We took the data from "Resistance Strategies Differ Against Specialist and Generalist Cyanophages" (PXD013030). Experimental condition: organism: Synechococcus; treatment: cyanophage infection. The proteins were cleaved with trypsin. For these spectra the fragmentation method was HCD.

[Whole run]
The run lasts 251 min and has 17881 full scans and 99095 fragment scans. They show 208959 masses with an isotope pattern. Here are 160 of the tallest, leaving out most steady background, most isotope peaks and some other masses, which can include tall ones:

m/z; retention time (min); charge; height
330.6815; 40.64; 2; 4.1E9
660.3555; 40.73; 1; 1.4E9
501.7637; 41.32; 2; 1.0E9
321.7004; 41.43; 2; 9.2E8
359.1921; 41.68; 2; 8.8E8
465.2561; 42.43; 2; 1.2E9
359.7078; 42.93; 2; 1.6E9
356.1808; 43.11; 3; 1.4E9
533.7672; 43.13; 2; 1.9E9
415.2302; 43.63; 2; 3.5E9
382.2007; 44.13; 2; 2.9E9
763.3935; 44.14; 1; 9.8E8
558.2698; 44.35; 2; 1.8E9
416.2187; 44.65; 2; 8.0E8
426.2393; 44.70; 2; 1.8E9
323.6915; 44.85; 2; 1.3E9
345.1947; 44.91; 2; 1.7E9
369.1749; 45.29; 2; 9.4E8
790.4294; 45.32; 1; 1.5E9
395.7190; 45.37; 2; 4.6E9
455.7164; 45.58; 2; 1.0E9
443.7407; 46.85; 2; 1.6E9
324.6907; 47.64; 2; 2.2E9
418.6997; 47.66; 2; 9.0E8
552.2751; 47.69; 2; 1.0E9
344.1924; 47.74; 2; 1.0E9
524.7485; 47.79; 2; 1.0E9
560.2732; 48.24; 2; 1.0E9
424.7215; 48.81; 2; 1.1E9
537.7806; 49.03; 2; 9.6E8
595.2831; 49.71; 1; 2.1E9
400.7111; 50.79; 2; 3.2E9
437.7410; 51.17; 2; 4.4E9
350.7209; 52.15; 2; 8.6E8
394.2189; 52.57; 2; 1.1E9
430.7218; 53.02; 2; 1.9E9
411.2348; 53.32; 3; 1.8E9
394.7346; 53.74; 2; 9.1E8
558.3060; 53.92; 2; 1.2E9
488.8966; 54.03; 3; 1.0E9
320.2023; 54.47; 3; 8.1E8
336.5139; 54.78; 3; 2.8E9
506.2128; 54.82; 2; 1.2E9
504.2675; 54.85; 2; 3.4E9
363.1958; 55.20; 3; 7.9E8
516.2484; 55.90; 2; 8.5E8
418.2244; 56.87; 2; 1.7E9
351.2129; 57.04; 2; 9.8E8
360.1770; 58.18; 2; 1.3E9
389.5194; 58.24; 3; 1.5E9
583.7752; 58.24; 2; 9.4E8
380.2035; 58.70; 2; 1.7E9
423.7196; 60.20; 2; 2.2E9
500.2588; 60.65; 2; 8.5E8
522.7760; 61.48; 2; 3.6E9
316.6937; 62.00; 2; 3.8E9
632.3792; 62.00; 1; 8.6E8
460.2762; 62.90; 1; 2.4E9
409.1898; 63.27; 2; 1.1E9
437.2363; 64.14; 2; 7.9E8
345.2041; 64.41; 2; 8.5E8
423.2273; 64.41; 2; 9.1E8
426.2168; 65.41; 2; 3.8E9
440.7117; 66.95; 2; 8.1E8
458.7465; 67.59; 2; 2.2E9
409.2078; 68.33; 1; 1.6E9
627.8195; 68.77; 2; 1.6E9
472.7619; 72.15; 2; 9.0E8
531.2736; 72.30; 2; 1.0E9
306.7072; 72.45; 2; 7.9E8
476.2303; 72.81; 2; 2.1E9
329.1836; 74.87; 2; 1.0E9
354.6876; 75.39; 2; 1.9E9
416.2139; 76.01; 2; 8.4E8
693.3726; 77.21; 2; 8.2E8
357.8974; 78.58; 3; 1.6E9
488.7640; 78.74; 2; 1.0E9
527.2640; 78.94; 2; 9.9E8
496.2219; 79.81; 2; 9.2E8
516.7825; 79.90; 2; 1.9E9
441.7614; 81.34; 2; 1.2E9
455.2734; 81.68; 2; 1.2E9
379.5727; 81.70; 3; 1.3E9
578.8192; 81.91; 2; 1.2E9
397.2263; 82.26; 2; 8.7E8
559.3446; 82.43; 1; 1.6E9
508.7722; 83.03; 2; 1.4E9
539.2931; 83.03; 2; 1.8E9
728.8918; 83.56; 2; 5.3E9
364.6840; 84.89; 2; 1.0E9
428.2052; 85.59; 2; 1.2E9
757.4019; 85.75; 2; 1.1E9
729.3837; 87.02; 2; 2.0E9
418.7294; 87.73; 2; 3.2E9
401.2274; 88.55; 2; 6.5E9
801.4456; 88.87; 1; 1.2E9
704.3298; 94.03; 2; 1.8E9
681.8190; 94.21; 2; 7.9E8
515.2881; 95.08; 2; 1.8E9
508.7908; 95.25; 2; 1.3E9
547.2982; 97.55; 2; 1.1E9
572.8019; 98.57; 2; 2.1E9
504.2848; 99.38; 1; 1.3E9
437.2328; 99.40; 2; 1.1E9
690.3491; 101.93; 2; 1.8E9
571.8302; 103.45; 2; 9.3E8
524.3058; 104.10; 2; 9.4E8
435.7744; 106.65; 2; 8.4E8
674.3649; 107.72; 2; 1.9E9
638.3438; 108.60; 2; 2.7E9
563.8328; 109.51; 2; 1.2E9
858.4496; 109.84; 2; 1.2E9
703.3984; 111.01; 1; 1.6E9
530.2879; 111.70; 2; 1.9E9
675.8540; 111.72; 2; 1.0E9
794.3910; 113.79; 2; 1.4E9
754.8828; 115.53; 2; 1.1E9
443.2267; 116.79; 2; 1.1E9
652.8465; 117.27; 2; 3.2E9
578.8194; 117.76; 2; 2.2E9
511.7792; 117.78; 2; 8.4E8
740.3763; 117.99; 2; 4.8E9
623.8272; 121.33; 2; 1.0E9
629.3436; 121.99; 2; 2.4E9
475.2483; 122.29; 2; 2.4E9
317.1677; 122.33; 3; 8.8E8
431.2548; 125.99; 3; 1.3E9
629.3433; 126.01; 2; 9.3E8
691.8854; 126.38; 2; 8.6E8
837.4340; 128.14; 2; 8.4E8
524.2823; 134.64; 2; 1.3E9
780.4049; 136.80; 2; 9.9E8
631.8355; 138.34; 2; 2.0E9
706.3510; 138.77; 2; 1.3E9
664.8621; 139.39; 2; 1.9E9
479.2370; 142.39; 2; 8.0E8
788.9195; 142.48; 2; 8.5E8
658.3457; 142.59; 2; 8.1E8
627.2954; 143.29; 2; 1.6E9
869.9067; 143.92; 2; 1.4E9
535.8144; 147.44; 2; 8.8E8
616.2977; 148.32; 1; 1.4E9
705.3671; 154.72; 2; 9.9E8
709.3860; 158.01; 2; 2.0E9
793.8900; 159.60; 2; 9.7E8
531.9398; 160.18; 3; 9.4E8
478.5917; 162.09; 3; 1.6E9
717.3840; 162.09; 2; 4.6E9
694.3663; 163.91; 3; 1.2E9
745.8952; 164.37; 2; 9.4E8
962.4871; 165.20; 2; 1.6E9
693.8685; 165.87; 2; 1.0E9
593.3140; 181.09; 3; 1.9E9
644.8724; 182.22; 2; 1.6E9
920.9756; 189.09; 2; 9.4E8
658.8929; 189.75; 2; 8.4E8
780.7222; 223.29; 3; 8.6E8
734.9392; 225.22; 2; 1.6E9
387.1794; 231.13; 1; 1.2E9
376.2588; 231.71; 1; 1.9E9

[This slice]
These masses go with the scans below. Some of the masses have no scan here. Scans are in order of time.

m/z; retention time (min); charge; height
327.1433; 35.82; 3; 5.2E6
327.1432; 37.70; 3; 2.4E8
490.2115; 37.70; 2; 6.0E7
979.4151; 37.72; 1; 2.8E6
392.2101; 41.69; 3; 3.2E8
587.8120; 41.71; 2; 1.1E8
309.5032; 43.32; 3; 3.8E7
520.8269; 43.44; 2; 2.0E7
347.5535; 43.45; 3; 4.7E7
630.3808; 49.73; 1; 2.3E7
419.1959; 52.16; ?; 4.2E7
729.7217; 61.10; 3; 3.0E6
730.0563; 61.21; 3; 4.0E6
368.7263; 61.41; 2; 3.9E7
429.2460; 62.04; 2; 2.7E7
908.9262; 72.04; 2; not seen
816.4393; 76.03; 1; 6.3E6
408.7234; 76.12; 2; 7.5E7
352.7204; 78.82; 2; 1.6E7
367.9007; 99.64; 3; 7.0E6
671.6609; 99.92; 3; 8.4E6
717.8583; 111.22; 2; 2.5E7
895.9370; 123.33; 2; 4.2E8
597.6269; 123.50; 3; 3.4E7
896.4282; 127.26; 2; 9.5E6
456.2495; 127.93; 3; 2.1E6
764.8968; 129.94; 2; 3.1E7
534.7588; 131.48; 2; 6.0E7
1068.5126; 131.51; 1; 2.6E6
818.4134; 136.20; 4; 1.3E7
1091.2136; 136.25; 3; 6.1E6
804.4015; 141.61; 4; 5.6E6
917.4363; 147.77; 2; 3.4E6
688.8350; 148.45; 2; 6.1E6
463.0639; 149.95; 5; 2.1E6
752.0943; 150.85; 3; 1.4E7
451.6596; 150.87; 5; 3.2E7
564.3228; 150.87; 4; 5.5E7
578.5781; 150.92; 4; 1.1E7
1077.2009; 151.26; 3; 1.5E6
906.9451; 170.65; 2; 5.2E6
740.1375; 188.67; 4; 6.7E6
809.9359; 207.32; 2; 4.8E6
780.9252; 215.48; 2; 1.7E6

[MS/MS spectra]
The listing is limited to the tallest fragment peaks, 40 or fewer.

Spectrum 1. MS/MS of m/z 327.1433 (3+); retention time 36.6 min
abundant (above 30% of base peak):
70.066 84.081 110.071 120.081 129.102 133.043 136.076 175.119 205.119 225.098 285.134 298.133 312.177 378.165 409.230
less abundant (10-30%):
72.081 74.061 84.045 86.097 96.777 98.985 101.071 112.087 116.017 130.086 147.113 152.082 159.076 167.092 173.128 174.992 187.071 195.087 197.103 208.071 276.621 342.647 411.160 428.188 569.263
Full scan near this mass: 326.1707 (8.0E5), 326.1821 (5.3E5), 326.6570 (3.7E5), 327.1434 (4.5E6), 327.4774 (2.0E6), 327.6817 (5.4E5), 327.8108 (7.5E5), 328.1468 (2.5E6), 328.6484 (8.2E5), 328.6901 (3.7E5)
Fragment ions:
imm P 70.066
imm H 110.071
imm R-17 112.087
imm C(cam) 133.043
int. AD-28 159.076
y1 175.119
int. AD 187.071
a2 197.103
y3^2+ 205.119
b2 225.098
y4-17^2+ 276.621
y4^2+ 285.134
y7^3+ 298.133
y2 312.177
y5^2+ 342.647
y6^2+ 378.165
y3 409.230
b4 411.160
y4 569.263
Sequence: SHADC[Carbamidomethyl]PHR
Confidence in the match: firm, 99%

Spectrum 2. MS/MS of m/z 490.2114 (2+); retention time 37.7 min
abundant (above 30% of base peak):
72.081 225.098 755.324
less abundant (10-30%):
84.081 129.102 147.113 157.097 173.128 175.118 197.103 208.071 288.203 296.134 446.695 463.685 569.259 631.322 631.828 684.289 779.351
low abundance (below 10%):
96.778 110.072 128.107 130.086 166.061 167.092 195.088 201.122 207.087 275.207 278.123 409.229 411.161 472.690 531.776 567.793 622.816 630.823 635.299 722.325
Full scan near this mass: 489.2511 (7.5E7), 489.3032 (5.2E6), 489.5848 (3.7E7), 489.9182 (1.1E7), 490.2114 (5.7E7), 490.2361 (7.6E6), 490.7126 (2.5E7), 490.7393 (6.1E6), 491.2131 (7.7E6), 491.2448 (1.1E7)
Same neutral mass as scan 1, in a different charge state. Shared peaks include that scan's b2, b4, y1, y3 and y4.
Fragment ions:
imm H 110.072
y1 175.118
a2 197.103
b2-18 207.087
b2 225.098
b3-18 278.123
b3 296.134
y3 409.229
b4 411.161
y7^2+ 446.695
y4 569.259
y5 684.289
y6 755.324
Sequence: SHADC[Carbamidomethyl]PHR
Confidence in the match: firm, 99%

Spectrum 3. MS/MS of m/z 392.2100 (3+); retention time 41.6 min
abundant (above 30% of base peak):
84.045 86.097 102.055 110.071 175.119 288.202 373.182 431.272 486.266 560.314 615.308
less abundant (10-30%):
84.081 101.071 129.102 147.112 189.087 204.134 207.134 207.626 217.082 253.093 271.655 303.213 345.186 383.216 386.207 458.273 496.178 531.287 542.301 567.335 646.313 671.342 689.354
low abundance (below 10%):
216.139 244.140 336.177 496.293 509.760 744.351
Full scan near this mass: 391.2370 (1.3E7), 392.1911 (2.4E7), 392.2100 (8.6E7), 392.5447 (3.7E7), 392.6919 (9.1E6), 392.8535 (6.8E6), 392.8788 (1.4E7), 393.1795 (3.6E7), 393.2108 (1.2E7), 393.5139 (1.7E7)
Fragment ions:
imm E-18 84.045
imm K-17 84.081
imm L/I 86.097
imm Q 101.071
imm E 102.055
y1 175.119
int. SE-28 189.087
y3-17^2+ 207.626
y3^2+ 216.139
int. SE 217.082
b2 244.140
y4-18^2+ 271.655
y2 303.213
y5-18^2+ 336.177
b3 373.182
precursor-18^3+ 386.207
y3 431.272
a4 458.273
b4 486.266
y8^2+ 509.760
y4-18 542.301
y4 560.314
b5 615.308
y5-18 671.342
y5 689.354
b6 744.351
Sequence: RSELEEQKR
Confidence in the match: firm, 99%

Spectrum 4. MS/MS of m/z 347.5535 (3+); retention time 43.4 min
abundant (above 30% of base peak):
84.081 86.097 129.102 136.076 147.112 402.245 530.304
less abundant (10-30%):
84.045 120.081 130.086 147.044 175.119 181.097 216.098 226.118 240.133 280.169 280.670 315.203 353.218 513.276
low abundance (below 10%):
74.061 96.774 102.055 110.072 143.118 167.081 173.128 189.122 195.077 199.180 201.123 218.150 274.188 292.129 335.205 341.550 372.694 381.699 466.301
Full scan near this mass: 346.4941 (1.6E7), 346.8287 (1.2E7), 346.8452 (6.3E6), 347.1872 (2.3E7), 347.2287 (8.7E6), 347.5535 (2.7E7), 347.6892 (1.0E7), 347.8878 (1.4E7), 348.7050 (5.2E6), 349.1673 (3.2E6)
Fragment ions:
y1^2+ 74.061
imm E-18 84.045
imm K-17 84.081
imm L/I 86.097
a1 102.055
y1-18 129.102
y1-17 130.086
y1 147.112
y2-17 201.123
y2 218.150
b2-18 240.133
y3 315.203
precursor-18^3+ 341.550
b3-18 353.218
b4-18 466.301
Sequence: EKLINKPAK
Confidence in the match: good, 90%

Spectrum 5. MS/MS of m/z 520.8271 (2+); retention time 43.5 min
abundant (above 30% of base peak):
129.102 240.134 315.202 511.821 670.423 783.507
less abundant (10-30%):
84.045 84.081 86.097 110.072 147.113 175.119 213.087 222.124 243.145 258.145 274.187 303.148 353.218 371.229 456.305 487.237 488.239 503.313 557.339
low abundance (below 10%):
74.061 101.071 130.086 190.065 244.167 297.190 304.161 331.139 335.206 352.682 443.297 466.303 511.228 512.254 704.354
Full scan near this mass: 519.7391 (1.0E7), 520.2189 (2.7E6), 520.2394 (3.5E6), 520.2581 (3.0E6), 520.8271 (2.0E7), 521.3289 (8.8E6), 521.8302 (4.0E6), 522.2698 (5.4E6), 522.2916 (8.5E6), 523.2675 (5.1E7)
Fragment ions:
imm E-18 84.045
imm K-17 84.081
imm L/I 86.097
y1-18 129.102
y1-17 130.086
y1 147.113
b2-18 240.134
int. NK 243.145
b2 258.145
y3-18 297.190
y3 315.202
b3-18 353.218
b3 371.229
y4 443.297
y8^2+ 456.305
b4-18 466.303
precursor-18^2+ 511.821
y5 557.339
y6 670.423
y7 783.507
Sequence: EKLINKPAK
Confidence in the match: firm, 99%

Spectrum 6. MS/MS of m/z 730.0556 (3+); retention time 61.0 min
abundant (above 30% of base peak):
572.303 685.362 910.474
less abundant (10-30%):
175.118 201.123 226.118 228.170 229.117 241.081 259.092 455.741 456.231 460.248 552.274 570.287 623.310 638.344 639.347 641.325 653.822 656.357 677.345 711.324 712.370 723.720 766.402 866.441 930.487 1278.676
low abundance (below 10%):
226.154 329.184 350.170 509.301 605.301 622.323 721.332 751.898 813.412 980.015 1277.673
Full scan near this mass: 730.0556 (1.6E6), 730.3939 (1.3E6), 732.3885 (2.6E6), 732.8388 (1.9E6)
Fragment ions:
y1 175.118
a2 201.123
int. PQ 226.118
int. PK 226.154
int. VK 228.170
b2 229.117
y8^2+ 455.741
y4 460.248
b5-18 509.301
y11^2+ 605.301
b6-18 638.344
b12^2+ 639.347
y12^2+ 653.822
b6 656.357
y6 685.362
precursor-18^3+ 723.720
b14^2+ 751.898
y14^2+ 766.402
y7 813.412
y16^2+ 866.441
y8 910.474
y17^2+ 930.487
y18^2+ 980.015
b12 1277.673
b12 isotope 1278.676
Sequence: EVVKAEPKPNANPQPQPTSR picked at isotope +1
Confidence in the match: firm, 99%

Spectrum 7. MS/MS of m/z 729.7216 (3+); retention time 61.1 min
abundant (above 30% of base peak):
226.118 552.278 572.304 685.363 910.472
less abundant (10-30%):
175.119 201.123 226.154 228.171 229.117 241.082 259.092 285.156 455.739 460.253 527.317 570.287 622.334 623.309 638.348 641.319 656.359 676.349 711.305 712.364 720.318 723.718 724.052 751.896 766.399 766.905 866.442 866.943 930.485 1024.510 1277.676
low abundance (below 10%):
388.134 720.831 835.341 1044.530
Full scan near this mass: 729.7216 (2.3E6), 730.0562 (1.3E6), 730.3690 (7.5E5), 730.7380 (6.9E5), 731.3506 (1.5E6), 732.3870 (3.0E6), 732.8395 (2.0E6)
Fragment ions:
y1 175.119
a2 201.123
int. PQ 226.118
int. PK 226.154
int. VK 228.171
b2 229.117
y8^2+ 455.739
y4 460.253
b5 527.317
b6-18 638.348
b6 656.359
y6 685.363
precursor-18^3+ 723.718
precursor-17^3+ 724.052
b14^2+ 751.896
y14^2+ 766.399
y14^2+ isotope 766.905
y16^2+ 866.442
y16^2+ isotope 866.943
y8 910.472
y17^2+ 930.485
y9 1024.510
b12 1277.676
Sequence: EVVKAEPKPNANPQPQPTSR
Confidence in the match: firm, 99%

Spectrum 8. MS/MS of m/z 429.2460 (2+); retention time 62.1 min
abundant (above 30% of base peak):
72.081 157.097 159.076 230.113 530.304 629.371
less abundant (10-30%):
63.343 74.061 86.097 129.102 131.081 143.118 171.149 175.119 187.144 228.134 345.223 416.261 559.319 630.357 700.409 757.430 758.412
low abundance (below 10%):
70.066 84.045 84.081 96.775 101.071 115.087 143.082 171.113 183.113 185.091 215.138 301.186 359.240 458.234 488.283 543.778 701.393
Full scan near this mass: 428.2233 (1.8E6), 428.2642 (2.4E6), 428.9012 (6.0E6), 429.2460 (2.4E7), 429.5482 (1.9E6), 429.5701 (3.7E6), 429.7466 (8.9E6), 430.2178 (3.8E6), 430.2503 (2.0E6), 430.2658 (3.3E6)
Fragment ions:
imm V 72.081
imm E-18 84.045
imm L/I 86.097
a2 129.102
b2 157.097
y1 175.119
b3 228.134
y3 359.240
y4 488.283
y5 559.319
y6 630.357
y7 701.393
y8 758.412
Sequence: VGAAAEAIR
Confidence in the match: firm, 99%

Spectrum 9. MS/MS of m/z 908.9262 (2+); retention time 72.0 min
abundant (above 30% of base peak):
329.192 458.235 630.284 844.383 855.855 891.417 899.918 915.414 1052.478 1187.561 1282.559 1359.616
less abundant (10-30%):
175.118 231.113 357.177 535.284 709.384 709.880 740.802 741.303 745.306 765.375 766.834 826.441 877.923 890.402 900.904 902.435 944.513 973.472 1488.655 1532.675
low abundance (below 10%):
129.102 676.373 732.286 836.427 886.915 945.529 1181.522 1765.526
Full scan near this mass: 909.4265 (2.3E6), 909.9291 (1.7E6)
Fragment ions:
y1 175.118
y3 329.192
y4 458.235
b5 535.284
y6 630.284
y7 745.306
b7 765.375
y14^2+ 766.834
y8 844.383
precursor-18^2+ 899.918
b8 902.435
y9 915.414
b9 973.472
y10 1052.478
y11 1181.522
b11 1187.561
y12 1282.559
b13 1359.616
b14 1488.655
y14 1532.675
Sequence: KGVSYTEHAVDGDEPGR
Confidence in the match: firm, 99%

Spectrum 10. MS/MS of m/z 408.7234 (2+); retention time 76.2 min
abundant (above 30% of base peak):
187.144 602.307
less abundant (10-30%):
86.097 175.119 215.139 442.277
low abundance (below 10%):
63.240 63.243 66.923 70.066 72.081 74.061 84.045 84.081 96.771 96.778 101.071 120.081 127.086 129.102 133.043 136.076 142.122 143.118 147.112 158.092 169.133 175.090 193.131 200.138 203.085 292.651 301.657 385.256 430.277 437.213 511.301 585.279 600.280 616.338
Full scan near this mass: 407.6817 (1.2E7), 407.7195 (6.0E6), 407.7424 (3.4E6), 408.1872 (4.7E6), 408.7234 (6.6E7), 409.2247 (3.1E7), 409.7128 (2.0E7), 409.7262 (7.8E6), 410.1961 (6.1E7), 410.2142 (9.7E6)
Fragment ions:
imm P 70.066
a1 74.061
imm L/I 86.097
imm C(cam) 133.043
y1-17 158.092
y1 175.119
a2 187.144
b2 215.139
y5^2+ 301.657
y3 385.256
y4 442.277
y5-17 585.279
y5 602.307
Sequence: TIC[Carbamidomethyl]GPLR
Confidence in the match: good, 95%

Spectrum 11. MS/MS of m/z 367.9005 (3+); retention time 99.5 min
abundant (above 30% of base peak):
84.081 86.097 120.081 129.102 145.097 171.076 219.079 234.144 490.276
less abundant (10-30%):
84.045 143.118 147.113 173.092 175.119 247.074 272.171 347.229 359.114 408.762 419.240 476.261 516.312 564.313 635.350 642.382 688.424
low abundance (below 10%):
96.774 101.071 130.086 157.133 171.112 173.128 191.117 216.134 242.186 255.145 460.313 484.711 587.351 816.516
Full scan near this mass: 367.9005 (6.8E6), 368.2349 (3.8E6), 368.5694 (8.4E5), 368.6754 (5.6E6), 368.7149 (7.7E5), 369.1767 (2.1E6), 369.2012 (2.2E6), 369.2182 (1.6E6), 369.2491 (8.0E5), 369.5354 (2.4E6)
Fragment ions:
imm E-18 84.045
imm K-17 84.081
imm L/I 86.097
y1-18 129.102
y1-17 130.086
a2 145.097
y1 147.113
b2 173.092
y2-18 216.134
y2 234.144
y3 347.229
y7^2+ 408.762
y4 460.313
b6 642.382
y6 688.424
y7 816.516
Sequence: TALKEVLISK
Confidence in the match: firm, 99%

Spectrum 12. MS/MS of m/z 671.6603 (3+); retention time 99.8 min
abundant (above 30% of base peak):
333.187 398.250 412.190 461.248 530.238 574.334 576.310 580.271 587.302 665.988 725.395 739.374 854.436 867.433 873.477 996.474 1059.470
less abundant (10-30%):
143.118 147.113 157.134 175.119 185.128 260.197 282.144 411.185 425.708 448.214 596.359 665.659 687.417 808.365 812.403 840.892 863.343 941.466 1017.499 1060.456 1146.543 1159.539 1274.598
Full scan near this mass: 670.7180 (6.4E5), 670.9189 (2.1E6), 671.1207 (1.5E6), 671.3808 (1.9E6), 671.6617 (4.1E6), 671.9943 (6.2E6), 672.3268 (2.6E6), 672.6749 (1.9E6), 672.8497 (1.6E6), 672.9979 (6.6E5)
Fragment ions:
y1 175.119
y3 333.187
b4 398.250
y7-17^2+ 425.708
y4 448.214
y5 576.310
y9^2+ 580.271
precursor-18^3+ 665.659
precursor-17^3+ 665.988
b7 725.395
y6 739.374
y13^2+ 808.365
b14^2+ 840.892
b8 854.436
y7 867.433
y8 996.474
b9 1017.499
b10 1146.543
y9 1159.539
b11 1274.598
Sequence: RAGIPTEEYEQYKDGTR
Confidence in the match: firm, 99%

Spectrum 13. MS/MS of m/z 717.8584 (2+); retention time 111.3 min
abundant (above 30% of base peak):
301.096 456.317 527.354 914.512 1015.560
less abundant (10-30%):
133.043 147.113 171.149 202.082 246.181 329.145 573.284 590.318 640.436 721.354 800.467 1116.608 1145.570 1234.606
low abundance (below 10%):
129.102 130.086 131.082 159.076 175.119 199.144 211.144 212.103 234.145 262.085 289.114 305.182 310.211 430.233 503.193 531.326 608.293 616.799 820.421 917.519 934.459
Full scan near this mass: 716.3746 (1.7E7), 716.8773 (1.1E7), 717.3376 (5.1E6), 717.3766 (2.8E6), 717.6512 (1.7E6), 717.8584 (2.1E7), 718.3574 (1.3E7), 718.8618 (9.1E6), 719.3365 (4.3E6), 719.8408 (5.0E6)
Fragment ions:
y1-18 129.102
y1-17 130.086
a2 131.082
imm C(cam) 133.043
y1 147.113
b2 159.076
int. PI 211.144
y2 246.181
int. C[Carbamidomethyl]T 262.085
b3-18 301.096
int. PIV 310.211
y4 456.317
b5-18 503.193
y5 527.354
y6 640.436
y7 800.467
y8 914.512
y9 1015.560
y10 1116.608
Sequence: ASC[Carbamidomethyl]TTNC[Carbamidomethyl]LAPIVK
Confidence in the match: firm, 99%

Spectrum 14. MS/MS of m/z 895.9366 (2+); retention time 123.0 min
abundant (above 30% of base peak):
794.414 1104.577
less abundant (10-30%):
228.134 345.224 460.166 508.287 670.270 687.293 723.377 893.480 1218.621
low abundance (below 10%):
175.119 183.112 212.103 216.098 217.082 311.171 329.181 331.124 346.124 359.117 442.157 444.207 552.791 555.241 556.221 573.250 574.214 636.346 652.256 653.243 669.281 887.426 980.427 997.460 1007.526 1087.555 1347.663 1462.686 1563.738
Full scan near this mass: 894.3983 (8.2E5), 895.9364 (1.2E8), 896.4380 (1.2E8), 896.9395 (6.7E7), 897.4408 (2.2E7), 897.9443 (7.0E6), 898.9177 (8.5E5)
Fragment ions:
y1 175.119
int. NP 212.103
int. NT 216.098
int. TD 217.082
b2 228.134
b3-18 311.171
b3 329.181
int. NTD 331.124
y3 345.224
int. TDE 346.124
int. DEN 359.117
b4 444.207
int. NTDE 460.166
y4 508.287
y10^2+ 552.791
b5-18 555.241
b5-17 556.221
b5 573.250
y5 636.346
b6-18 669.281
b6-17 670.270
b6 687.293
y6 723.377
y7 794.414
precursor-17^2+ 887.426
y8 893.480
b9-17 980.427
b9 997.460
y9 1007.526
y10-17 1087.555
y10 1104.577
y11 1218.621
y12 1347.663
y13 1462.686
y14 1563.738
Sequence: LNTDENPNVASQYGIR
Confidence in the match: firm, 99%

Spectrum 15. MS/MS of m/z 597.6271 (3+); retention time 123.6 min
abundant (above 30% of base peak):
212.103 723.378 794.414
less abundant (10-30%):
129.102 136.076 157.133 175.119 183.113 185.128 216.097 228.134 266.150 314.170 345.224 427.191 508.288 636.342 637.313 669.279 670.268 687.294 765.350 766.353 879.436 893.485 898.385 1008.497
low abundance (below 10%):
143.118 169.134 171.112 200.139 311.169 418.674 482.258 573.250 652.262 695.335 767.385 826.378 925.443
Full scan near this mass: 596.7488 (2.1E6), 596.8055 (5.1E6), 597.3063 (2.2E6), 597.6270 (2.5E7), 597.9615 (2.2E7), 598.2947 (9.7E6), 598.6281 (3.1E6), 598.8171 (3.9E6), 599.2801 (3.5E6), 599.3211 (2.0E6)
Same neutral mass as scan 14, at another charge. Shared peaks include that scan's b6, y1, y3, y4, y5, y6, y7 and y8.
Fragment ions:
imm Y 136.076
int. VA-28 143.118
int. VA 171.112
y1 175.119
a2 200.139
int. NP 212.103
int. NT 216.097
b2 228.134
b3-18 311.169
y3 345.224
y4 508.288
b5 573.250
y5 636.342
b6-18 669.279
b6-17 670.268
b6 687.294
y6 723.378
y7 794.414
y8 893.485
b8 898.385
Sequence: LNTDENPNVASQYGIR
Confidence in the match: firm, 99%

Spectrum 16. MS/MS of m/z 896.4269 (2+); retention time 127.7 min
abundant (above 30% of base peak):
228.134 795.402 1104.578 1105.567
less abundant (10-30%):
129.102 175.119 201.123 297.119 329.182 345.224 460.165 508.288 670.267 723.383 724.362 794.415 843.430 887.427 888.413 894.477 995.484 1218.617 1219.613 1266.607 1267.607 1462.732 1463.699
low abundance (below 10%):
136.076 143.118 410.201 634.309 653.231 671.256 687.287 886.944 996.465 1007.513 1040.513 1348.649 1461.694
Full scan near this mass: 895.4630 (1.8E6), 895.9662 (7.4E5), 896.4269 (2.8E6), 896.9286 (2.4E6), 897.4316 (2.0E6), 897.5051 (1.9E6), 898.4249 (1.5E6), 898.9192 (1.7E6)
Fragment ions:
imm Y 136.076
y1 175.119
b2 228.134
b3 329.182
y3 345.224
int. NTDE 460.165
y4 508.288
b6-17 670.267
b6 687.287
y6 724.362
y7 795.402
precursor-18^2+ 887.427
y8 894.477
y10 1105.567
y11 1219.613
y12 1348.649
Sequence: LNTDENPNVASQ[Deamidated]YGIR
Confidence in the match: tentative, 40%
Alternatives: LNTDEN[Deamidated]PNVASQYGIR - tentative, 40%; LNTDENPN[Deamidated]VASQYGIR - speculative, 5%

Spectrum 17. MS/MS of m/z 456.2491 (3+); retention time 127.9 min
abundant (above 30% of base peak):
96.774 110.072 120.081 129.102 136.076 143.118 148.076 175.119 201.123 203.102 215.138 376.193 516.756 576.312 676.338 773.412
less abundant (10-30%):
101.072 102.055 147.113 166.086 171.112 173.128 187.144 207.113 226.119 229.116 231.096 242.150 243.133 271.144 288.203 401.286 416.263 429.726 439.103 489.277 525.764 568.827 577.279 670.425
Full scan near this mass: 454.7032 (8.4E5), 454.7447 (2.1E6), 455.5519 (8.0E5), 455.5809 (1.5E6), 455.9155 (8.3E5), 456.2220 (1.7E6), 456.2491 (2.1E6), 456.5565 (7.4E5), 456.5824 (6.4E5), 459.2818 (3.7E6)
Fragment ions:
imm Q 101.072
imm E 102.055
imm H 110.072
y1 175.119
a2 203.102
b2 231.096
y3 416.263
y9^2+ 568.827
b5-18 576.312
y6 773.412
Sequence: TELLHDELLQR
Confidence in the match: good, 90%

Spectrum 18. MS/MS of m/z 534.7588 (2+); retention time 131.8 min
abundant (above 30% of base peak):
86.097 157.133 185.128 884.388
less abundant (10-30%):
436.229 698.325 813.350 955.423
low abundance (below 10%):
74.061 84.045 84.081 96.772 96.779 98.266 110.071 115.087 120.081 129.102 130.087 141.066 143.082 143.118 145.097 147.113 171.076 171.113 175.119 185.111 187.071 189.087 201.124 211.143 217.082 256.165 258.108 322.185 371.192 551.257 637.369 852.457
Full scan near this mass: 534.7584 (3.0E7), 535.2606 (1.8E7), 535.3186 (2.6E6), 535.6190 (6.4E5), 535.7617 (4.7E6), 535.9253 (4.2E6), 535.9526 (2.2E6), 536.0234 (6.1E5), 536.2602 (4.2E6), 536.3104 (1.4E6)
Fragment ions:
imm L/I 86.097
int. AA-28 115.087
imm F 120.081
int. AA 143.082
a2 157.133
y1 175.119
b2 185.128
int. AD 187.071
b3 256.165
int. AAD 258.108
y2 322.185
b4 371.192
y3 436.229
y4 551.257
y5 698.325
y6 813.350
y7 884.388
y8 955.423
Sequence: IAADFDNFR
Confidence in the match: firm, 99%

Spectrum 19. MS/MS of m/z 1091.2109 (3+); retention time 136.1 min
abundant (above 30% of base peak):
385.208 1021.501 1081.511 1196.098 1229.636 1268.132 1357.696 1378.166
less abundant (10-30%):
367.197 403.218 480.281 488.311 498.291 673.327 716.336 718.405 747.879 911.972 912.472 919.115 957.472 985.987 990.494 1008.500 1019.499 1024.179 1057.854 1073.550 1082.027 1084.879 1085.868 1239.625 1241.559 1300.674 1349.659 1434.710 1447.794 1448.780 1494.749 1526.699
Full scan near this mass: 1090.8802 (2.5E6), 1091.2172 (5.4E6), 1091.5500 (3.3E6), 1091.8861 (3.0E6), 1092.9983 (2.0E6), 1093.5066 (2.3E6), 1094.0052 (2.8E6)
Fragment ions: none made
Sequence: none found

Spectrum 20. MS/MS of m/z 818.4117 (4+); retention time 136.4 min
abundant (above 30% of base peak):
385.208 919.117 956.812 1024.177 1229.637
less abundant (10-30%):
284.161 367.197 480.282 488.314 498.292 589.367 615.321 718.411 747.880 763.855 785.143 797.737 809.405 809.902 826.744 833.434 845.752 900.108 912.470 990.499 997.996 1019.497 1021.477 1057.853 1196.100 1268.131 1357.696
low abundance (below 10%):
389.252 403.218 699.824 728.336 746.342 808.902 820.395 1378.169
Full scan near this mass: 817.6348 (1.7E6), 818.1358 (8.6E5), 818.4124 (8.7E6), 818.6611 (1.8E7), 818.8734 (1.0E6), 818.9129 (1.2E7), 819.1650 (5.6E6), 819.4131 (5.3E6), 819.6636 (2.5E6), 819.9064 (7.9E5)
Fragment ions:
b3-18 284.161
b4-18 385.208
y3 389.252
b4 403.218
y4 488.314
b5-18 498.292
y5 589.367
y11^2+ 615.321
y6 718.411
y14^2+ 747.880
y23^3+ 797.737
y24^3+ 826.744
y7 833.434
y25^3+ 845.752
y26^3+ 900.108
y27^3+ 919.117
y28^3+ 956.812
y29^3+ 990.499
y20^2+ 997.996
y9 1019.497
y30^3+ 1024.177
y31^3+ 1057.853
y23^2+ 1196.100
y11 1229.637
y25^2+ 1268.131
y13 1357.696
y27^2+ 1378.169
Sequence: VTTTIGYGSPNK[Carbamidomethyl]GDTAGVHGAPLGEDETVLTR
Confidence in the match: tentative, 60%
Alternatives: VTTTIGYGSPNKGD[Carbamidomethyl]TAGVHGAPLGEDETVLTR - speculative, 5%

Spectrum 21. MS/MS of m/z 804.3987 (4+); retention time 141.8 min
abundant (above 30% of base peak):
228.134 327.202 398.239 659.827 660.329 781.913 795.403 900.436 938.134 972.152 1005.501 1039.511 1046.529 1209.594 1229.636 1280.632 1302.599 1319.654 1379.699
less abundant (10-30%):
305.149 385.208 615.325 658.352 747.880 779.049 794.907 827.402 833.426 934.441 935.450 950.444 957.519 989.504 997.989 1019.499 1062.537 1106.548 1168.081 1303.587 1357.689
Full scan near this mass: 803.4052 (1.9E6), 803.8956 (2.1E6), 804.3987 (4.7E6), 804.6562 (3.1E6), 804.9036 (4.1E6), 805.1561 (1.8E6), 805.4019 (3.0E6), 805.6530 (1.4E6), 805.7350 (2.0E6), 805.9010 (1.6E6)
Fragment ions:
int. AGV 228.134
b4-18 385.208
y11^2+ 615.325
y14^2+ 747.880
y23^3+ 779.049
y7 833.426
y27^3+ 900.436
y28^3+ 938.134
y20^2+ 997.989
y30^3+ 1005.501
y9 1019.499
y23^2+ 1168.081
y11 1229.636
y13 1357.689
Sequence: VTTTIGYGSPN[Deamidated]KGDTAGVHGAPLGEDETVLTR
Confidence in the match: fair, 75%

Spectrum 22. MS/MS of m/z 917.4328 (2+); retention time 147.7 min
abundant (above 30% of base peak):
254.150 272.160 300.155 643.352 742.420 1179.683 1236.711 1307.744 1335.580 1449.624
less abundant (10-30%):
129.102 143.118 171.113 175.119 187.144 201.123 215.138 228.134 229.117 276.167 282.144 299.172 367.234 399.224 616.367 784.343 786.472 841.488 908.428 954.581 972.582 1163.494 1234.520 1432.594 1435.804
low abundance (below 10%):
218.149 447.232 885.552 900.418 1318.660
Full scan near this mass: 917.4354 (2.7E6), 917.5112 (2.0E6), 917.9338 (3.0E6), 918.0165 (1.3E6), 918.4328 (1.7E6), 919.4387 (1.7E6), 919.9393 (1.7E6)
Fragment ions:
y1-18 129.102
y2-17 201.123
y2 218.149
y6 616.367
y8 786.472
y9 885.552
precursor-18^2+ 908.428
y10 972.582
y13 1318.660
Sequence: EANGGSC[Carbamidomethyl]DASVAVGELVAK
Confidence in the match: good, 90%

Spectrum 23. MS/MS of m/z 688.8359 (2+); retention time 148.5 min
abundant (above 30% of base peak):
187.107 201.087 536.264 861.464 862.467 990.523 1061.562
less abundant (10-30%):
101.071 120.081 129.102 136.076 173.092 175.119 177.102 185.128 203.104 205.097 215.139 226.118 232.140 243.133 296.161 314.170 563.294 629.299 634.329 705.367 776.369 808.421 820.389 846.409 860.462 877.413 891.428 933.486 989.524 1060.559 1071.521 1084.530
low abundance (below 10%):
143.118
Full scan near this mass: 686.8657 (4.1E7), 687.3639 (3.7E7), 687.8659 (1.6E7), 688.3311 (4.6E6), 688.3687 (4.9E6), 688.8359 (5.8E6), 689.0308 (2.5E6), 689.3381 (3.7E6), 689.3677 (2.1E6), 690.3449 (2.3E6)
Fragment ions:
imm Q 101.071
imm F 120.081
y1 175.119
a2 177.102
b2 205.097
y2 232.140
int. AEI-18 296.161
int. AEI 314.170
y9^2+ 536.264
y5-17 629.299
y7 846.409
y9 1071.521
Sequence: GFTPQAEIWN[Deamidated]GR
Confidence in the match: tentative, 60%

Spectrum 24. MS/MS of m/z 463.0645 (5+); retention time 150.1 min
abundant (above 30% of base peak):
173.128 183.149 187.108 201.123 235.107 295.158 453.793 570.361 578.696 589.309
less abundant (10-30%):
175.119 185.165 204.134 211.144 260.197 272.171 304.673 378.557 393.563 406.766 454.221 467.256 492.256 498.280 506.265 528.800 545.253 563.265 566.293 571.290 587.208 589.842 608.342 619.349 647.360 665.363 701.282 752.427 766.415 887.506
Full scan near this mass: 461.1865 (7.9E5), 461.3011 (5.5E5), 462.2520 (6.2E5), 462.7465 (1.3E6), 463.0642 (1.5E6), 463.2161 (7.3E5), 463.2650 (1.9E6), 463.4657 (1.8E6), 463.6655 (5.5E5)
Fragment ions:
a2 173.128
b2 201.123
y9^3+ 393.563
y9^2+ 589.842
y10^2+ 647.360
y12^2+ 752.427
y7 887.506
Sequence: LSPIKPGDPIDYKDVDLLK[Carbamidomethyl]K
Confidence in the match: speculative, 15%
Alternatives: LSPIKPGDPIDYKDVDLLKK[Carbamidomethyl] - speculative, 10%; LSPIKPGDPIDYKDVD[Carbamidomethyl]LLKK - speculative, 5%; LSPIKPGDPIDYKD[Carbamidomethyl]VDLLKK - speculative, 5%

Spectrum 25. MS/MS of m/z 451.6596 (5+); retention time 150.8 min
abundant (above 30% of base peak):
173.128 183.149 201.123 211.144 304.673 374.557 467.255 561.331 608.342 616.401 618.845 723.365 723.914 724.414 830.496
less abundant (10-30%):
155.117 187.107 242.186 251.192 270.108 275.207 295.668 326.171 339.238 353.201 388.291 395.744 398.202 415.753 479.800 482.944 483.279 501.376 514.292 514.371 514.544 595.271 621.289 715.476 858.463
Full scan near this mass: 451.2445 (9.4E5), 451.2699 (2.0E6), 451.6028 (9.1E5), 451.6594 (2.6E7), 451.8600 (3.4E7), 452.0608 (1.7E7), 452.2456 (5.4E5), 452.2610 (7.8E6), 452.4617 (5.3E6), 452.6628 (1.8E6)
Fragment ions:
a2 173.128
int. PI-28 183.149
b2 201.123
int. PI 211.144
int. IK 242.186
y4^2+ 251.192
int. PGD 270.108
y2 275.207
int. DPI 326.171
int. PIK 339.238
y9^3+ 374.557
y3 388.291
int. KPGD 398.202
y7^2+ 415.753
y8^2+ 479.800
y12^3+ 482.944
y12^3+ isotope 483.279
y4 501.376
y9^2+ 561.331
int. PGDPID 595.271
int. PIKPGD 608.342
y5 616.401
y10^2+ 618.845
y6 715.476
y12^2+ 723.914
y12^2+ isotope 724.414
y7 830.496
y15^2+ 858.463
Sequence: LSPIKPGDPIDYKDVDLLKK
Confidence in the match: firm, 99%

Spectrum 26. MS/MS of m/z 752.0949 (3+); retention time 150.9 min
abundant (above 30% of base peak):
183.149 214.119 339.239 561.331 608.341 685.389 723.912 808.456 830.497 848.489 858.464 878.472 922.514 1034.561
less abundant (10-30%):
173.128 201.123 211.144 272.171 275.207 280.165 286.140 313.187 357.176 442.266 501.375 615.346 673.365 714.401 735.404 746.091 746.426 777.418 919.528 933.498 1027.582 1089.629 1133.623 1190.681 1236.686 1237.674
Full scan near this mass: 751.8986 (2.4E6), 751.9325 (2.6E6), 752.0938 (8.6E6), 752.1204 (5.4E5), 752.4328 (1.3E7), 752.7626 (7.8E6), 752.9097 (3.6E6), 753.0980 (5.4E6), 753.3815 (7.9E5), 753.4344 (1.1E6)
The same neutral mass as scan 25, in a different charge state and at about the same time. The peaks in common include that scan's b2, y2, y4, y7, y9^2+, y12^2+ and y15^2+.
Fragment ions:
a2 173.128
int. PI-28 183.149
b2 201.123
int. PI 211.144
y2 275.207
b3-18 280.165
int. PIK 339.239
y4 501.375
y9^2+ 561.331
int. PIKPGD 608.341
y18^3+ 685.389
y19^3+ 714.401
y12^2+ 723.912
precursor-18^3+ 746.091
precursor-18^3+ isotope 746.426
b8 808.456
y7 830.497
y15^2+ 858.464
y16^2+ 922.514
y18^2+ 1027.582
b11 1133.623
y10 1236.686
Sequence: LSPIKPGDPIDYKDVDLLKK
Confidence in the match: good, 90%

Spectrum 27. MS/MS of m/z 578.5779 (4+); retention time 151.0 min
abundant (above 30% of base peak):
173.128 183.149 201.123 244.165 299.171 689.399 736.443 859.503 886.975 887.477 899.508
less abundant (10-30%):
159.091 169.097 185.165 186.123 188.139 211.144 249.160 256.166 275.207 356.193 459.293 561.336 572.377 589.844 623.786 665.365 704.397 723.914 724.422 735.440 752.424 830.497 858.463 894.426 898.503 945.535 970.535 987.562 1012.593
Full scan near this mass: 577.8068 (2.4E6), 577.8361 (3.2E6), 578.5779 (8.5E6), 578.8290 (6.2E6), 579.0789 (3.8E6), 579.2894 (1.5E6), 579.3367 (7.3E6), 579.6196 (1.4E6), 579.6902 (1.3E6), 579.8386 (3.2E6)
Fragment ions:
a2 173.128
b2 201.123
y2 275.207
y9^2+ 589.844
y18^3+ 704.397
y12^2+ 752.424
y7 830.497
y15^2+ 886.975
y15^2+ isotope 887.477
Sequence: LSPIKPGDPIDYK[Carbamidomethyl]DVDLLKK
Confidence in the match: speculative, 20%
Alternatives: LSPIK[Carbamidomethyl]PGDPIDYKDVDLLKK - speculative, 10%

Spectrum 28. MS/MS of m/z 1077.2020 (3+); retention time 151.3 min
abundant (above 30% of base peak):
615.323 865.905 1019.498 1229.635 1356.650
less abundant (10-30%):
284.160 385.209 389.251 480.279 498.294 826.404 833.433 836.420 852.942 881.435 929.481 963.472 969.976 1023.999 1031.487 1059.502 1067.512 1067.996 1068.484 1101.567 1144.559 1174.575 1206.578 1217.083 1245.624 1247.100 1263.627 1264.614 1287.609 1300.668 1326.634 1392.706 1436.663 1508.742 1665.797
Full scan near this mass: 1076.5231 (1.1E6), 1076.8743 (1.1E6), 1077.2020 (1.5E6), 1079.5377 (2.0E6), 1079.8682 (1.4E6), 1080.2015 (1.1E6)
Fragment ions:
b3-18 284.160
b4-18 385.209
y3 389.251
b5-18 498.294
y11^2+ 615.323
y7 833.433
y9 1019.498
y11 1229.635
y12 1300.668
Sequence: VTTTIGYGSP[Oxidation]NKGDTAGVHGAPLGEDETVLTR
Confidence in the match: speculative, 15%
Alternatives: VTTTIGYGSPNKGDTAGVH[Oxidation]GAPLGEDETVLTR - speculative, 15%

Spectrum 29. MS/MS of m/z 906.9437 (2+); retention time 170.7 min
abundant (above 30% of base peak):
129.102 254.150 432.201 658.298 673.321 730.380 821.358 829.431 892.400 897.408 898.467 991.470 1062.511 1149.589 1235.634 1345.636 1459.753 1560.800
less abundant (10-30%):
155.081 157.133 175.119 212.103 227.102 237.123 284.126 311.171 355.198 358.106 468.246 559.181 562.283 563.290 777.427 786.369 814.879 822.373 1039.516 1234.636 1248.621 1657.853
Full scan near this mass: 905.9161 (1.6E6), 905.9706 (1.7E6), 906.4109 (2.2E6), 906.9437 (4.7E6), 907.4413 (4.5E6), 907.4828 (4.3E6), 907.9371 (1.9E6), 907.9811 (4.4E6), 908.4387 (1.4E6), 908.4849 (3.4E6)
Fragment ions:
int. GP 155.081
a2 157.133
y1 175.119
int. PE 227.102
int. GPE 284.126
y3 432.201
b5 468.246
y5 658.298
y11^2+ 673.321
y13^2+ 786.369
y14^2+ 814.879
y6 821.358
y7 892.400
y8 991.470
y9 1062.511
b12-18 1234.636
y11 1345.636
Sequence: AIGPEPWAVAYPEPC[Carbamidomethyl]R
Confidence in the match: firm, 99%

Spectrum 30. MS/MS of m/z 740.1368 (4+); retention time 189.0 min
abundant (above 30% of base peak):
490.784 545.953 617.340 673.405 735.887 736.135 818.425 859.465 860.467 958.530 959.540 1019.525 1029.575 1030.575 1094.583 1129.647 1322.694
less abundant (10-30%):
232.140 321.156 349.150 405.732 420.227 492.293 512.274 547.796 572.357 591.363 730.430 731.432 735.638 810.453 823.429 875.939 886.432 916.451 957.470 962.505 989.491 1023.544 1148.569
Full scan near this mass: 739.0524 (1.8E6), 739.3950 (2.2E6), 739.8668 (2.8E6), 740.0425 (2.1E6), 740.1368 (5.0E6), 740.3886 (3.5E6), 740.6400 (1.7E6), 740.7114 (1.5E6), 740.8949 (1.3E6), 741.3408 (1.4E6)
Fragment ions:
y2 232.140
y7^2+ 405.732
y9^2+ 490.784
b9^2+ 512.274
y15^3+ 545.953
b10^2+ 547.796
y5 572.357
y6 673.405
precursor-18^4+ 735.638
precursor-17^4+ 735.887
precursor-17^4+ isotope 736.135
y7 810.453
y15^2+ 818.425
y16^2+ 875.939
b18^2+ 989.491
b9 1023.544
b10 1094.583
b12 1322.694
Sequence: GLDERPLLEAIDPEKDADGLHTLNLGR
Confidence in the match: good, 90%
Probable co-eluting peptide: GSGFVAVEIPFTPR (2+, m/z 738.90): b4 349.150, y5 617.340, y7 859.465, y8 958.530, y9 1029.575

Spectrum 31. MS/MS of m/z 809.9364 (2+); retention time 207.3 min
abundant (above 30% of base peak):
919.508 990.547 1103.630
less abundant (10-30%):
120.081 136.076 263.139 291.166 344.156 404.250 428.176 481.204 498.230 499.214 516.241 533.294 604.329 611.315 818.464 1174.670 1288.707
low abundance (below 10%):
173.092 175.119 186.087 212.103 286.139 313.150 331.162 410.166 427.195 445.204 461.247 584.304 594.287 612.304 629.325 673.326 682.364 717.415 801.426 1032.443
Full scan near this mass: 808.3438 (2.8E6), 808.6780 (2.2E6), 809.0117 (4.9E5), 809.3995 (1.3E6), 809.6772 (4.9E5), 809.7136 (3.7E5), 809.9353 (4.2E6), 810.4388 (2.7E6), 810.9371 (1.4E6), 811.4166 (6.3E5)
Fragment ions:
b2 173.092
int. NA 186.087
b3-18 212.103
y3 291.166
b4-18 313.150
b4 331.162
int. GTNA 344.156
y4 404.250
b5-18 427.195
b5-17 428.176
b5 445.204
b6-18 498.230
b6-17 499.214
b6 516.241
y5 533.294
y6 604.329
b7-18 611.315
b7-17 612.304
b7 629.325
y7 717.415
y8 818.464
y9 919.508
y10 990.547
y11 1103.630
y12 1174.670
y13 1288.707
Sequence: ATGTNAIATTLAELSGK
Confidence in the match: firm, 99%

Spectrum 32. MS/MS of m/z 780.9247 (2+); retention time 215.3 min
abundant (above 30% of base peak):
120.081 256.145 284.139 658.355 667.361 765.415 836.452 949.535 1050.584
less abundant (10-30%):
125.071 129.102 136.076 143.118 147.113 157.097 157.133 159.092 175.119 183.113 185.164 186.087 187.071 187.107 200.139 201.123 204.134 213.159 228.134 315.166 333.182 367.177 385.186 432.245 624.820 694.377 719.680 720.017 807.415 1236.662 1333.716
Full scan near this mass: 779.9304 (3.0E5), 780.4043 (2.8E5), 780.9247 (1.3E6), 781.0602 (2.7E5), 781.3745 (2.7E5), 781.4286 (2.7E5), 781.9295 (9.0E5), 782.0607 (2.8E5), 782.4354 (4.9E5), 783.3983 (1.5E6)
Fragment ions:
a2 129.102
imm Y 136.076
y1 147.113
b2 157.097
imm W 159.092
int. EG 187.071
y2-17 187.107
a3 200.139
y2 204.134
b3 228.134
int. PW-28 256.145
int. PW 284.139
y3-18 315.166
int. PWT-18 367.177
int. PWT 385.186
y4 432.245
y12-18^2+ 658.355
y12^2+ 667.361
y6 694.377
y7 765.415
y8 836.452
y9 949.535
y10 1050.584
y11 1236.662
y12 1333.716
Sequence: VGAPWTLAAYVVEGK
Confidence in the match: firm, 99%

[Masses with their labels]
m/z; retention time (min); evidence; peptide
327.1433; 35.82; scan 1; SHADC[Carbamidomethyl]PHR
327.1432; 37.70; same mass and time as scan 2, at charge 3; SHADC[Carbamidomethyl]PHR
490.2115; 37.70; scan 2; SHADC[Carbamidomethyl]PHR
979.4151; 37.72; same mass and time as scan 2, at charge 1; SHADC[Carbamidomethyl]PHR
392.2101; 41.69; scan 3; RSELEEQKR
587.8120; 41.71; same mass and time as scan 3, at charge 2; RSELEEQKR
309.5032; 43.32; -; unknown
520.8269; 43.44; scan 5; EKLINKPAK
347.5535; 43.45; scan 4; EKLINKPAK
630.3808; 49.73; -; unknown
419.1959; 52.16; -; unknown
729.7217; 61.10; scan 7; EVVKAEPKPNANPQPQPTSR
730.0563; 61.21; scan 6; EVVKAEPKPNANPQPQPTSR picked at isotope +1
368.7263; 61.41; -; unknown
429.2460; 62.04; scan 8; VGAAAEAIR
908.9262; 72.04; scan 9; KGVSYTEHAVDGDEPGR
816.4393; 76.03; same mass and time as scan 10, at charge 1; TIC[Carbamidomethyl]GPLR
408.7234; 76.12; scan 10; TIC[Carbamidomethyl]GPLR
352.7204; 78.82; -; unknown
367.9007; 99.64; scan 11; TALKEVLISK
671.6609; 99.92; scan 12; RAGIPTEEYEQYKDGTR
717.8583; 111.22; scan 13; ASC[Carbamidomethyl]TTNC[Carbamidomethyl]LAPIVK
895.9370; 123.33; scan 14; LNTDENPNVASQYGIR
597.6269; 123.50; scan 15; LNTDENPNVASQYGIR
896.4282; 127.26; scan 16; LNTDENPNVASQ[Deamidated]YGIR (site uncertain)
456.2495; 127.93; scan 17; TELLHDELLQR
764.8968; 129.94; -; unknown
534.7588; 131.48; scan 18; IAADFDNFR
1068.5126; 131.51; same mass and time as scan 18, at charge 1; IAADFDNFR
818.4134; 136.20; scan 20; VTTTIGYGSPNK[Carbamidomethyl]GDTAGVHGAPLGEDETVLTR (uncertain)
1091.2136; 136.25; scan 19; unknown
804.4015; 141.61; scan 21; VTTTIGYGSPN[Deamidated]KGDTAGVHGAPLGEDETVLTR (uncertain)
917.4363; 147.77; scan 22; EANGGSC[Carbamidomethyl]DASVAVGELVAK
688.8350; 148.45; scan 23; GFTPQAEIWN[Deamidated]GR (uncertain)
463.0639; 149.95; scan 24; LSPIKPGDPIDYKDVDLLK[Carbamidomethyl]K (only a guess)
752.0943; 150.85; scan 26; LSPIKPGDPIDYKDVDLLKK
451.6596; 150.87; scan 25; LSPIKPGDPIDYKDVDLLKK
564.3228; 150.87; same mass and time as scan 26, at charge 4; LSPIKPGDPIDYKDVDLLKK
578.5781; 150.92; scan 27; LSPIKPGDPIDYK[Carbamidomethyl]DVDLLKK (only a guess)
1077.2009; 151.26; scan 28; VTTTIGYGSP[Oxidation]NKGDTAGVHGAPLGEDETVLTR (only a guess)
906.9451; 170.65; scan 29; AIGPEPWAVAYPEPC[Carbamidomethyl]R
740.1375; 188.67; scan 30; GLDERPLLEAIDPEKDADGLHTLNLGR
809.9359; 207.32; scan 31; ATGTNAIATTLAELSGK
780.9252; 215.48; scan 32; VGAPWTLAAYVVEGK